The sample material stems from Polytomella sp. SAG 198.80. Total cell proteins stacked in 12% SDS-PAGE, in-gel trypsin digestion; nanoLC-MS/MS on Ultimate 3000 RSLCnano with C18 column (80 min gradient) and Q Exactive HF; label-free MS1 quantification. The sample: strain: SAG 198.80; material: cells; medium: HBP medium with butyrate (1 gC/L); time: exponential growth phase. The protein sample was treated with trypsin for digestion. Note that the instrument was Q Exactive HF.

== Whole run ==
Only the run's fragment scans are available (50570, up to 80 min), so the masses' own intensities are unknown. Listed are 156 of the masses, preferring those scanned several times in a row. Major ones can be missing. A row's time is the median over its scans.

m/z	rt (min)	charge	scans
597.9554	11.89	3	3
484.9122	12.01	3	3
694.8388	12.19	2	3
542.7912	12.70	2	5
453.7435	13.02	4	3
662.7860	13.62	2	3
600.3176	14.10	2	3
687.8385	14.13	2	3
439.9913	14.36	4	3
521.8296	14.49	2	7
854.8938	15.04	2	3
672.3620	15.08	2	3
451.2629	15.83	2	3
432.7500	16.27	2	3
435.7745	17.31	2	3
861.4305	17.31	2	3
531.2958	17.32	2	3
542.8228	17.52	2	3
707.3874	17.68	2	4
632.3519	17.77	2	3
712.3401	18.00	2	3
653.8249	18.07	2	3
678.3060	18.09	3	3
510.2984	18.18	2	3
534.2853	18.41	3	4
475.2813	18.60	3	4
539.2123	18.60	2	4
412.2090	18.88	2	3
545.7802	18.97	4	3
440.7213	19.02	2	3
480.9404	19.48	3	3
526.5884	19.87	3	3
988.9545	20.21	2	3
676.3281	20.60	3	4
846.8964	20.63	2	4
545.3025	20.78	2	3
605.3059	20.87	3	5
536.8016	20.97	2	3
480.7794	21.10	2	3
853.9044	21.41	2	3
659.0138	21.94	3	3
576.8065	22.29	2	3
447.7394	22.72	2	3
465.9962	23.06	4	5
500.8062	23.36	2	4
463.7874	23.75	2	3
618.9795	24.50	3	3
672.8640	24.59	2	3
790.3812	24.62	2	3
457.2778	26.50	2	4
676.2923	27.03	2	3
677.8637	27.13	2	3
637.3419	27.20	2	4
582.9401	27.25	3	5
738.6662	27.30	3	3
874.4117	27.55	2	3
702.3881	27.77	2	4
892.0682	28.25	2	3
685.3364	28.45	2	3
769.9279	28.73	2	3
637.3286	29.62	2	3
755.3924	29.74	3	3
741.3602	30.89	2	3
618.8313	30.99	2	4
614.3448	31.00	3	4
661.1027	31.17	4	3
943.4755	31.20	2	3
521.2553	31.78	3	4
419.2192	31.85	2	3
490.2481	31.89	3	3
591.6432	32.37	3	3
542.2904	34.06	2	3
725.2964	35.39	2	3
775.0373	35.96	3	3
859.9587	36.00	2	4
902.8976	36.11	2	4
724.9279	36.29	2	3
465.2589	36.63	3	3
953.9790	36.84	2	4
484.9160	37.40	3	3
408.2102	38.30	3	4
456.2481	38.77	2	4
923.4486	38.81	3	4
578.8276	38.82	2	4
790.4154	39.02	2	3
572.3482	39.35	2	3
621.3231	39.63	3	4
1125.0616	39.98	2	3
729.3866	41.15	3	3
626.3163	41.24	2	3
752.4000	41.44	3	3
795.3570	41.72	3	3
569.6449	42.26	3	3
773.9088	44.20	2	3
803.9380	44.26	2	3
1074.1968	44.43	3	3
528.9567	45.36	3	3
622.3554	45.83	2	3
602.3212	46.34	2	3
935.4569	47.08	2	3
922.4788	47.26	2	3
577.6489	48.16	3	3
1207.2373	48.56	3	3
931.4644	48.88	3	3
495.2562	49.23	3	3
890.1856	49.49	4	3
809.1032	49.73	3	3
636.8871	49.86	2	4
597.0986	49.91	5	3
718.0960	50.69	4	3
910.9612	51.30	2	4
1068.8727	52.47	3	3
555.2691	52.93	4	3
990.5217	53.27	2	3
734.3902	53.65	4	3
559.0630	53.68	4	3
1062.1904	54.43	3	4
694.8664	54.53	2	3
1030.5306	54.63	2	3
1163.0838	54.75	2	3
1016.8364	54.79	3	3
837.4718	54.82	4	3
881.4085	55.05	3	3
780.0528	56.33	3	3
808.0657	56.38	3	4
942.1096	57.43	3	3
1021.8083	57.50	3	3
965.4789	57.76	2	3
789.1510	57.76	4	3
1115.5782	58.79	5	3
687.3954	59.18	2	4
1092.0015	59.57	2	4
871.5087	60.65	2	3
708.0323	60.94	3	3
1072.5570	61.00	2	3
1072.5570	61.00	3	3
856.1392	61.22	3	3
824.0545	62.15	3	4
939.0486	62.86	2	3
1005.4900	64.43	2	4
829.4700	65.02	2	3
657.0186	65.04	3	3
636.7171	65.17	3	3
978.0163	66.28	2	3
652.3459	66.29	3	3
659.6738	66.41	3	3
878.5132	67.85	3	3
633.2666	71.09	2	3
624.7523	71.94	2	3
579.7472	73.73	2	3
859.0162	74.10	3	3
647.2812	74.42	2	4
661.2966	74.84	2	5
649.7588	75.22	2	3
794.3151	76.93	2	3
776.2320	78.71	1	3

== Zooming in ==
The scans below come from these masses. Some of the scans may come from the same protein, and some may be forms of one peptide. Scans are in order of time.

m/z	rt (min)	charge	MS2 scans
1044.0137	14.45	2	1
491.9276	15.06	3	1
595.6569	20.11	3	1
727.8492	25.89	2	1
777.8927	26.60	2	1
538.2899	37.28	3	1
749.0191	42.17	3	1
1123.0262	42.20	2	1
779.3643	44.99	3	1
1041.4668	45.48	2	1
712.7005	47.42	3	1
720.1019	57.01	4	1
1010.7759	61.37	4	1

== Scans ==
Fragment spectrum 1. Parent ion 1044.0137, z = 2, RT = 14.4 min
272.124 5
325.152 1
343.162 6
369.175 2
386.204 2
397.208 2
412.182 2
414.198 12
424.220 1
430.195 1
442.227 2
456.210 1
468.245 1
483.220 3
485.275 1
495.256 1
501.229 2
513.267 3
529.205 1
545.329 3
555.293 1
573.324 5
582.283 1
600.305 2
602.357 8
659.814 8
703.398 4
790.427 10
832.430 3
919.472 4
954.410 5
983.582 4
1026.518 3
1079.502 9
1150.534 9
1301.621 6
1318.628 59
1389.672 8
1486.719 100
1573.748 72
Labelled peaks:
545.329	y5
602.357	y6
703.398	y7
790.427	y8
919.472	y9
1079.502	y10
1150.534	y11
1318.628	y13
659.814	y13^2+
1389.672	y14
1486.719	y15
1573.748	y16
272.124	b3
343.162	b4
414.198	b5
513.267	b6
600.305	b7
325.152	b4-18
495.256	b6-18
582.283	b7-18
386.204	a5
485.275	a6
529.205	int PAAC(cam)E
Leading candidate: AAEAAVSPAPAAC(cam)ESTGPTISK selected as M+1 0.99
Protein: Fatty acid desaturase domain-containing protein (PPAR00522_LOCUS11977, A0A7S0V2X9, Polytomella parva)

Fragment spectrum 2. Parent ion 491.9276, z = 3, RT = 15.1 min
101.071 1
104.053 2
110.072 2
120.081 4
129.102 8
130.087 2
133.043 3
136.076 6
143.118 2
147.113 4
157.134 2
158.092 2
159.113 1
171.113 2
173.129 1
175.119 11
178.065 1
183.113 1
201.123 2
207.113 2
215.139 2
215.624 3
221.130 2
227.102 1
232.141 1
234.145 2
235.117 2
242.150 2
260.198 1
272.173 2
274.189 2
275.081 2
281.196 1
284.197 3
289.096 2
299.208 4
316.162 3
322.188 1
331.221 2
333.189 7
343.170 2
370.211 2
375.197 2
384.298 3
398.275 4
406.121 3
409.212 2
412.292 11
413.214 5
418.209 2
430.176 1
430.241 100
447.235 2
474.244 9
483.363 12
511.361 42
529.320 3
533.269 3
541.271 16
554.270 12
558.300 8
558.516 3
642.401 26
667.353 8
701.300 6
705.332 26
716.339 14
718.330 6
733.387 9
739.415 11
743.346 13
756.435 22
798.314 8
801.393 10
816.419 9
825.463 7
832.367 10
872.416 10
Labelled peaks:
175.119	y1
333.189	y3
430.241	y4
215.624	y4^2+
558.300	y5
718.330	y6
832.367	y7
299.208	b3
412.292	b4
511.361	b5
642.401	b6
158.092	y1-17
316.162	y3-17
413.214	y4-17
207.113	y4-17^2+
541.271	y5-17
701.300	y6-17
281.196	b3-18
739.415	b7-17
370.211	b7-17^2+
384.298	a4
483.363	a5
143.118	int GI-28
171.113	int GI
275.081	int NC(cam)
284.197	int GIL
289.096	int C(cam)Q
406.121	int MNC(cam)
101.071	imm Q
104.053	imm M
133.043	imm C(cam)
Leading candidate: KGILVMNC(cam)QPSAR 0.99
Protein: MTHFR SAM-binding regulatory domain-containing protein (PPAR00522_LOCUS14581, A0A7S0YJX9, Polytomella parva)

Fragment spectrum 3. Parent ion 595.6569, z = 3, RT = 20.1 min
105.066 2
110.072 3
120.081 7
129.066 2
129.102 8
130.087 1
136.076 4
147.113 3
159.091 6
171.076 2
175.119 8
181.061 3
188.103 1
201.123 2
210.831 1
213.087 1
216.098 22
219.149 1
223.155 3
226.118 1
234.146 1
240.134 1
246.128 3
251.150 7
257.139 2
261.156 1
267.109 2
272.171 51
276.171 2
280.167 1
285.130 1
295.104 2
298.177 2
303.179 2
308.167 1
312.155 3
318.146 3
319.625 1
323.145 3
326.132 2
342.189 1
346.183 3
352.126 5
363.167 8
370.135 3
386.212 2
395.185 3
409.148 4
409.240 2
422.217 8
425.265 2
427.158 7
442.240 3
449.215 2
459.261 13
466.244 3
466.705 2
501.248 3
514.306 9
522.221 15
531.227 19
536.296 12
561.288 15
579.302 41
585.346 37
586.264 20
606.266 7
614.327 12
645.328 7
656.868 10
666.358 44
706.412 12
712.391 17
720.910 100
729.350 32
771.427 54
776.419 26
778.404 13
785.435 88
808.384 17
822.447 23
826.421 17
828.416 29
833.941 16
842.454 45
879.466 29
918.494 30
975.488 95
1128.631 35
Labelled peaks:
147.113	y1
514.306	y4
585.346	y5
771.427	y6
386.212	y6^2+
918.494	y7
1128.631	y9
720.910	y12^2+
785.435	y13^2+
842.454	y14^2+
216.098	b2
129.102	y1-18
130.087	y1-17
712.391	y12-17^2+
776.419	y13-18^2+
833.941	y14-17^2+
188.103	a2
342.189	int ANR
442.240	int EGVR
120.081	imm F
159.091	imm W
Leading candidate: TNEGVRPIFWANRPK 0.99
Protein: MTHFR SAM-binding regulatory domain-containing protein (PPAR00522_LOCUS14581, A0A7S0YJX9, Polytomella parva)

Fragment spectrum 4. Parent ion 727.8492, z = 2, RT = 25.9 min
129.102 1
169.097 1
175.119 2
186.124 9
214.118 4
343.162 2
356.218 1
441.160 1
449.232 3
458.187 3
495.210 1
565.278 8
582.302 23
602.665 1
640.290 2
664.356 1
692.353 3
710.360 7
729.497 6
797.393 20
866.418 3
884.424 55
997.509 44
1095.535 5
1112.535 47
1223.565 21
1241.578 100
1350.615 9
Labelled peaks:
175.119	y1
582.302	y4
710.360	y5
797.393	y6
884.424	y7
997.509	y8
1112.535	y9
1241.578	y10
214.118	b2
343.162	b3
458.187	b4
565.278	y4-17
866.418	y7-18
1223.565	y10-18
441.160	b4-17
640.290	b6-18
186.124	a2
Leading candidate: NVEDLSSQPFYR 0.99
Protein: Fatty acid desaturase domain-containing protein (PPAR00522_LOCUS11977, A0A7S0V2X9, Polytomella parva)

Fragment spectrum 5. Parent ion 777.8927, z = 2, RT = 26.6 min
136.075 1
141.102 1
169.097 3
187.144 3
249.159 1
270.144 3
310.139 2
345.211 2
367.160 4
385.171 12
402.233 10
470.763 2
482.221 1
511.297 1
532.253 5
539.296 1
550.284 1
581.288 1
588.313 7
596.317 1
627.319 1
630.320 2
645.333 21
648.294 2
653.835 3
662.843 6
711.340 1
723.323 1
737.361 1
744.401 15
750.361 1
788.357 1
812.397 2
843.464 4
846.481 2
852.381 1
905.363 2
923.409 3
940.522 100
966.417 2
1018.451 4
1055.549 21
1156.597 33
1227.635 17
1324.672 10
Labelled peaks:
345.211	y3
402.233	y4
588.313	y5
645.333	y6
744.401	y7
843.464	y8
940.522	y9
470.763	y9^2+
1055.549	y10
1156.597	y11
1227.635	y12
1324.672	y13
662.843	y13^2+
627.319	y6-18
653.835	y13-18^2+
310.139	b3-18
482.221	b5-18
141.102	int PA-28
169.097	int PA
270.144	int TPA
385.171	int PATD
539.296	int PVVGW
581.288	int PATDPV
596.317	int PVVGWG
Leading candidate: ETPATDPVVGWGPTK 0.99
Protein: MTHFR SAM-binding regulatory domain-containing protein (PPAR00522_LOCUS14581, A0A7S0YJX9, Polytomella parva)

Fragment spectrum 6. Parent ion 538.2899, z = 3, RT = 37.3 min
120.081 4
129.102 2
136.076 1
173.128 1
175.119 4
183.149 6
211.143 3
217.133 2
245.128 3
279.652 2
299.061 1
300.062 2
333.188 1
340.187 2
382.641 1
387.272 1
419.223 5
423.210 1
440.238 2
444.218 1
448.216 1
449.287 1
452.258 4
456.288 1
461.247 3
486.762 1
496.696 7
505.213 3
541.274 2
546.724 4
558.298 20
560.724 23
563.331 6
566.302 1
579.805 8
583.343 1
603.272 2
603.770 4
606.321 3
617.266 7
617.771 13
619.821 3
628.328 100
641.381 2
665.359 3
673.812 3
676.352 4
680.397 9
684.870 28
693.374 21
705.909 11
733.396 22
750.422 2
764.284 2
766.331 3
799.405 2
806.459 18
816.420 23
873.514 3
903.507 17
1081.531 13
Labelled peaks:
175.119	y1
448.216	y4
816.420	y8
486.762	y9^2+
579.805	y10^2+
628.328	y11^2+
419.223	y11^3+
684.870	y12^2+
733.396	y13^2+
245.128	b2
619.821	y11-17^2+
676.352	y12-17^2+
217.133	a2
183.149	int PL-28
211.143	int PL
440.238	int PWR
120.081	imm F
Leading candidate: FPLPWRPASIGTDR 0.99
Protein: MTHFR SAM-binding regulatory domain-containing protein (PPAR00522_LOCUS14581, A0A7S0YJX9, Polytomella parva)

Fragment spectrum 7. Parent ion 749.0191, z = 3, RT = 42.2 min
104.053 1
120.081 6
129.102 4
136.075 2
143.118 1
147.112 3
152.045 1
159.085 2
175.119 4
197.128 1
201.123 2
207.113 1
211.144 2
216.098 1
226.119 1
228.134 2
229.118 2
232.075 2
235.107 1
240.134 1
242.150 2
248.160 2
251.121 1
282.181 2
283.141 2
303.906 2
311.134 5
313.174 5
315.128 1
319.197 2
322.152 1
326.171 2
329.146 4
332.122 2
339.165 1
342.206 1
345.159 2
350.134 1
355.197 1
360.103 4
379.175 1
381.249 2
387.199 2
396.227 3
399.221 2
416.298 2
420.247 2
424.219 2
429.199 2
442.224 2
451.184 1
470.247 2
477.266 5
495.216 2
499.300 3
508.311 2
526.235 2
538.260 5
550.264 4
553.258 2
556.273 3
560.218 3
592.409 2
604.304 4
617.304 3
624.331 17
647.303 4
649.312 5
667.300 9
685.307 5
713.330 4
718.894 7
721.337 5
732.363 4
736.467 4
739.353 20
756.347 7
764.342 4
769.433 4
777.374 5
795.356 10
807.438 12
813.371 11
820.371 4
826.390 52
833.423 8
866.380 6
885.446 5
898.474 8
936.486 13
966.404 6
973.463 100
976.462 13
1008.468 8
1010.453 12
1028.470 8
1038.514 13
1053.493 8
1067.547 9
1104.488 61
Labelled peaks:
147.112	y1
319.197	y3
420.247	y4
477.266	y5
624.331	y6
739.353	y7
826.390	y8
973.463	y9
1104.488	y10
329.146	b3
442.224	b4
556.273	b5
685.307	b6
756.347	b7
813.371	b8
1028.470	b11
129.102	y1-18
201.123	y2-17
721.337	y7-18
311.134	b3-18
424.219	b4-18
538.260	b5-18
667.300	b6-18
795.356	b8-18
1010.453	b11-18
207.113	int FS-28
216.098	int AGS
228.134	int LN
235.107	int FS
242.150	int QL
315.128	int NEA
332.122	int FSD-18
350.134	int FSD
104.053	imm M
120.081	imm F
Leading candidate: EAQLNEAGAGSIMFSDFGTTAK 0.99
Protein: Fatty acid desaturase domain-containing protein (PPAR00522_LOCUS11977, A0A7S0V2X9, Polytomella parva)

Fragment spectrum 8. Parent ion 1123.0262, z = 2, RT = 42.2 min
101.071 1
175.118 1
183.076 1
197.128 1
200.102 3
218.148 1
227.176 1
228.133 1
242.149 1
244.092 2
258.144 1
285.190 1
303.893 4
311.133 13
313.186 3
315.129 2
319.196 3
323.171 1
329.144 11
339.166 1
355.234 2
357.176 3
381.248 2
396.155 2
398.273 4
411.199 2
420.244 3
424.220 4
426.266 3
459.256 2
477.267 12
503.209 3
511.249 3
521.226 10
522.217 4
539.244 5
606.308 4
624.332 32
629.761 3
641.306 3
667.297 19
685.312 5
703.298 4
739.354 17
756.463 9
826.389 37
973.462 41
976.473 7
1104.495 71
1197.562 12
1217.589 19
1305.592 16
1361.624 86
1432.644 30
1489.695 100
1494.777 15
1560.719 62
Same neutral mass as scan 7, at another charge and at about the same time. Shared peaks include scan 7's y3, y4, y5, y6, y7, y8, y9 and y10.
Labelled peaks:
218.148	y2
319.196	y3
420.244	y4
477.267	y5
624.332	y6
739.354	y7
826.389	y8
973.462	y9
1104.495	y10
1217.589	y11
1361.624	y13
1489.695	y15
1560.719	y16
329.144	b3
685.312	b6
459.256	y5-18
183.076	b2-18
311.133	b3-18
424.220	b4-18
539.244	b5-17
667.297	b6-18
200.102	int AQ
228.133	int LN
242.149	int QL
244.092	int NE
258.144	int GSI
313.186	int AQL
315.129	int NEA
339.166	int LNE-18
357.176	int LNE
101.071	imm Q
Leading candidate: EAQLNEAGAGSIMFSDFGTTAK 0.99
Protein: Fatty acid desaturase domain-containing protein (PPAR00522_LOCUS11977, A0A7S0V2X9, Polytomella parva)

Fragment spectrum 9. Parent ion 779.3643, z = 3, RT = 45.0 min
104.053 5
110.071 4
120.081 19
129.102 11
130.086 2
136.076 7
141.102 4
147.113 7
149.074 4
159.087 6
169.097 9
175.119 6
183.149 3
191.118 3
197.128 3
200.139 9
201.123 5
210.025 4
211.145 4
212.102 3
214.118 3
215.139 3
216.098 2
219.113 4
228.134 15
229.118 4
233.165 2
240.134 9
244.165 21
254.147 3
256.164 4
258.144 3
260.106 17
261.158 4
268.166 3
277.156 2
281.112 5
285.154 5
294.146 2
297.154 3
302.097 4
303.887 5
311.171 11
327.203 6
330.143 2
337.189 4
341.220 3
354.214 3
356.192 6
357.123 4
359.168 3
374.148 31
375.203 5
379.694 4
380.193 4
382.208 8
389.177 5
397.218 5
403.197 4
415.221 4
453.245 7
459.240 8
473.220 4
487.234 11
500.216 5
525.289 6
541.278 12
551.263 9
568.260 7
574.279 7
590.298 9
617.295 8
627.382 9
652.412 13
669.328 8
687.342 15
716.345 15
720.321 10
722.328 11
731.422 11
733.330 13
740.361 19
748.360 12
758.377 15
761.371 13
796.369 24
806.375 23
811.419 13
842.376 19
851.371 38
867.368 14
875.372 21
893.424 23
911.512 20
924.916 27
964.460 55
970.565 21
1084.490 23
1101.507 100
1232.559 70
Labelled peaks:
147.113	y1
244.165	y2
375.203	y3
590.298	y5
851.371	y7
964.460	y8
1101.507	y9
551.263	y9^2+
1232.559	y10
924.916	y16^2+
260.106	b2
374.148	b3
487.234	b4
129.102	y1-18
130.086	y1-17
1084.490	y9-17
357.123	b3-17
459.240	a4
256.164	int VGV
327.203	int NLV
356.192	int QNL
104.053	imm M
110.071	imm H
Leading candidate: MQNLVGVETMMHLTC(cam)TNMPK selected as M+1 0.99
Protein: MTHFR SAM-binding regulatory domain-containing protein (PPAR00522_LOCUS14581, A0A7S0YJX9, Polytomella parva)

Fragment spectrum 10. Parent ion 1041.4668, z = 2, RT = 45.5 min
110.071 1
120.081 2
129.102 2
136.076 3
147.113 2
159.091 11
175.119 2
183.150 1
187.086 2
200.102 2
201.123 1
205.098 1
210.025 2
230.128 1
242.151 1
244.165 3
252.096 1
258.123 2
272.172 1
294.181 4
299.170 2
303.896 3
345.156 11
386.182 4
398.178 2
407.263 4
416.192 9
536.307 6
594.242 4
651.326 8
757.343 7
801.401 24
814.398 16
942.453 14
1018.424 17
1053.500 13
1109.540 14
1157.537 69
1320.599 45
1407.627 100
Labelled peaks:
147.113	y1
294.181	y2
407.263	y3
536.307	y4
651.326	y5
814.398	y6
942.453	y7
1157.537	y9
1320.599	y10
1407.627	y11
345.156	b3
416.192	b4
129.102	y1-18
1053.500	y8-17
398.178	b4-18
200.102	int AQ
230.128	int AW-28
258.123	int AW
386.182	int WAQ
120.081	imm F
136.076	imm Y
159.091	imm W
Leading candidate: SAWAQMSYSQQYDELFK 0.99
Protein: Fatty acid desaturase domain-containing protein (PPAR00522_LOCUS11977, A0A7S0V2X9, Polytomella parva)

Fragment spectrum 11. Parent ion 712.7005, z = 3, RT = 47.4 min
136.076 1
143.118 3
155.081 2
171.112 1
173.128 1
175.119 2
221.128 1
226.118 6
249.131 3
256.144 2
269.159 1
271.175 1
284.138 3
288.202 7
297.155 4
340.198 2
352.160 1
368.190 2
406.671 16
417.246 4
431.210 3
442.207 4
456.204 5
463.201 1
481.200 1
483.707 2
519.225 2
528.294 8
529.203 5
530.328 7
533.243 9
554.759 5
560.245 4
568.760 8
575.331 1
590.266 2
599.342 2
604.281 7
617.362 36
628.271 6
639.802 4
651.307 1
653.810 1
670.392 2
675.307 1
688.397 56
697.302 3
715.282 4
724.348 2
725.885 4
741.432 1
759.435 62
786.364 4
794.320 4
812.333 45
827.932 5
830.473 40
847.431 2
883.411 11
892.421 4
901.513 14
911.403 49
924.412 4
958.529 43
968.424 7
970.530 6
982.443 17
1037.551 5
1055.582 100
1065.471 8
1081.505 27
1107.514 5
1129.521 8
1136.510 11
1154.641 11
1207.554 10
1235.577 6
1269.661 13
Labelled peaks:
175.119	y1
288.202	y2
417.246	y3
530.328	y4
617.362	y5
688.397	y6
759.435	y7
830.473	y8
901.513	y9
958.529	y10
1055.582	y11
528.294	y11^2+
1154.641	y12
1269.661	y13
171.112	b2
982.443	b8
1081.505	b9
1235.577	b11
653.810	b12^2+
271.175	y2-17
599.342	y5-18
670.392	y6-18
741.432	y7-18
143.118	a2
155.081	int PG
226.118	int PGA
256.144	int PW-28
284.138	int PW
297.155	int PGAA
352.160	int HDV
368.190	int PGAAA
431.210	int PWF
481.200	int EHDV
529.203	int FEHD
560.245	int PWFE
812.333	int PWFEHD
Leading candidate: GLPWFEHDVPGAAAASIELR 0.99
Protein: MTHFR SAM-binding regulatory domain-containing protein (PPAR00522_LOCUS14581, A0A7S0YJX9, Polytomella parva)

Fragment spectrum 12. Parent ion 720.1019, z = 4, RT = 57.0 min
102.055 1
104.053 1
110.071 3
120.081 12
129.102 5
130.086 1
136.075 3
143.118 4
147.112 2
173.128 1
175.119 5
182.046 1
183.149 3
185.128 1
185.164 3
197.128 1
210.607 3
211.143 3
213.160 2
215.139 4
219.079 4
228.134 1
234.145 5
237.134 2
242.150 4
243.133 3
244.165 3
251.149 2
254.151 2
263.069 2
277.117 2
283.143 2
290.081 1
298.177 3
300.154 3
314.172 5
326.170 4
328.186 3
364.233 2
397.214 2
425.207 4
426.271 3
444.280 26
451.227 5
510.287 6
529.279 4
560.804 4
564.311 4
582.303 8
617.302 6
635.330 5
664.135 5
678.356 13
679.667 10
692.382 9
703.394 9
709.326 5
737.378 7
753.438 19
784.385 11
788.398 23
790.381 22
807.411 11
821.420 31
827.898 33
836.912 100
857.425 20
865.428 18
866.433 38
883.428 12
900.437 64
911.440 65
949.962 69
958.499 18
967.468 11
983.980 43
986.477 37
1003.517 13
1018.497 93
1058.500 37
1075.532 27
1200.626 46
Labelled peaks:
175.119	y1
451.227	y3
564.311	y4
678.356	y5
807.411	y6
788.398	y13^2+
836.912	y14^2+
983.980	y16^2+
635.330	b5
911.440	b7
1058.500	b8
986.477	b16^2+
790.381	y6-17
827.898	y14-18^2+
237.134	b2-17
102.055	imm E
120.081	imm F
Leading candidate: RPFFSFEFFPPRTEEGVENLFER 0.99
Protein: MTHFR SAM-binding regulatory domain-containing protein (PPAR00522_LOCUS14581, A0A7S0YJX9, Polytomella parva)

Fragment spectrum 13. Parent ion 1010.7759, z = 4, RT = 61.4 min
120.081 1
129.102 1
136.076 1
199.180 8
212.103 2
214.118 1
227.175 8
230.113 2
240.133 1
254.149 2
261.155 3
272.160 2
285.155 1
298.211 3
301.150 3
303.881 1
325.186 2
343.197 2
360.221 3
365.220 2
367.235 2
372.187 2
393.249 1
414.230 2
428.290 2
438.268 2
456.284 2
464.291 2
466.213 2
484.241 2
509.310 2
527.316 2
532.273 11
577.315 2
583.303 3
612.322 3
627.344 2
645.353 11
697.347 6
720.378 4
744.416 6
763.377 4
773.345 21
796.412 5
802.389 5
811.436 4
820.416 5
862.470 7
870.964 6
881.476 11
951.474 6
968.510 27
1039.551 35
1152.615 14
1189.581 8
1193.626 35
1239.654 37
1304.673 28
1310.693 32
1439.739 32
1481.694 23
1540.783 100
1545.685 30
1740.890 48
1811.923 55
Labelled peaks:
261.155	y2
360.221	y3
532.273	y5
645.353	y6
744.416	y7
881.476	y8
968.510	y9
1039.551	y10
1152.615	y11
1239.654	y12
1310.693	y13
1439.739	y14
720.378	y14^2+
1540.783	y15
820.416	y16^2+
1740.890	y17
870.964	y17^2+
1811.923	y18
227.175	b2
298.211	b3
456.284	b5
527.316	b6
129.102	y1-18
343.197	y3-17
627.344	y6-18
951.474	y9-17
811.436	y16-18^2+
367.235	b4-18
438.268	b5-18
509.310	b6-18
199.180	a2
212.103	int ASA-18
214.118	int VN
230.113	int ASA
254.149	int LAS-18
272.160	int LAS
285.155	int AVN
301.150	int ASAA
372.187	int DQK
484.241	int PLSDA
583.303	int PLSDAV
120.081	imm F
Leading candidate: LLASAAFDSSVDQKPLSDAVNVATVTEASLASHVIGDVNK 0.90
Protein: MTHFR SAM-binding regulatory domain-containing protein (PPAR00522_LOCUS14581, A0A7S0YJX9, Polytomella parva)

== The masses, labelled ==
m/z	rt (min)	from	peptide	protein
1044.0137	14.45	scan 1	AAEAAVSPAPAAC(cam)ESTGPTISK selected as M+1	Fatty acid desaturase domain-containing protein (A0A7S0V2X9)
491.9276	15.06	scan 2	KGILVMNC(cam)QPSAR	MTHFR SAM-binding regulatory domain-containing protein (A0A7S0YJX9)
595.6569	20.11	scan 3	TNEGVRPIFWANRPK	MTHFR SAM-binding regulatory domain-containing protein (A0A7S0YJX9)
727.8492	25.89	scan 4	NVEDLSSQPFYR	Fatty acid desaturase domain-containing protein (A0A7S0V2X9)
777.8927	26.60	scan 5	ETPATDPVVGWGPTK	MTHFR SAM-binding regulatory domain-containing protein (A0A7S0YJX9)
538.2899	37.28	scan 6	FPLPWRPASIGTDR	MTHFR SAM-binding regulatory domain-containing protein (A0A7S0YJX9)
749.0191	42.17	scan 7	EAQLNEAGAGSIMFSDFGTTAK	Fatty acid desaturase domain-containing protein (A0A7S0V2X9)
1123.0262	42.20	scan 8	EAQLNEAGAGSIMFSDFGTTAK	Fatty acid desaturase domain-containing protein (A0A7S0V2X9)
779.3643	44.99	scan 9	MQNLVGVETMMHLTC(cam)TNMPK selected as M+1	MTHFR SAM-binding regulatory domain-containing protein (A0A7S0YJX9)
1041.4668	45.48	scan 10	SAWAQMSYSQQYDELFK	Fatty acid desaturase domain-containing protein (A0A7S0V2X9)
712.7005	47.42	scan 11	GLPWFEHDVPGAAAASIELR	MTHFR SAM-binding regulatory domain-containing protein (A0A7S0YJX9)
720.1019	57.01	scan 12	RPFFSFEFFPPRTEEGVENLFER	MTHFR SAM-binding regulatory domain-containing protein (A0A7S0YJX9)
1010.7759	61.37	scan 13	LLASAAFDSSVDQKPLSDAVNVATVTEASLASHVIGDVNK	MTHFR SAM-binding regulatory domain-containing protein (A0A7S0YJX9)

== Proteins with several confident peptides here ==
- Scans 1, 4, 7, 8 and 10: 4 peptides of Fatty acid desaturase domain-containing protein (PPAR00522_LOCUS11977, A0A7S0V2X9, Polytomella parva). These scans cover residues 51-89, 104-125 and 264-275 of its 434 residues.
- Scans 2, 3, 5, 6, 9, 11, 12 and 13: 8 peptides of MTHFR SAM-binding regulatory domain-containing protein (PPAR00522_LOCUS14581, A0A7S0YJX9, Polytomella parva). These scans cover residues 15-37, 70-89, 311-339, 360-399, 443-462 and 471-498 of its 629 residues.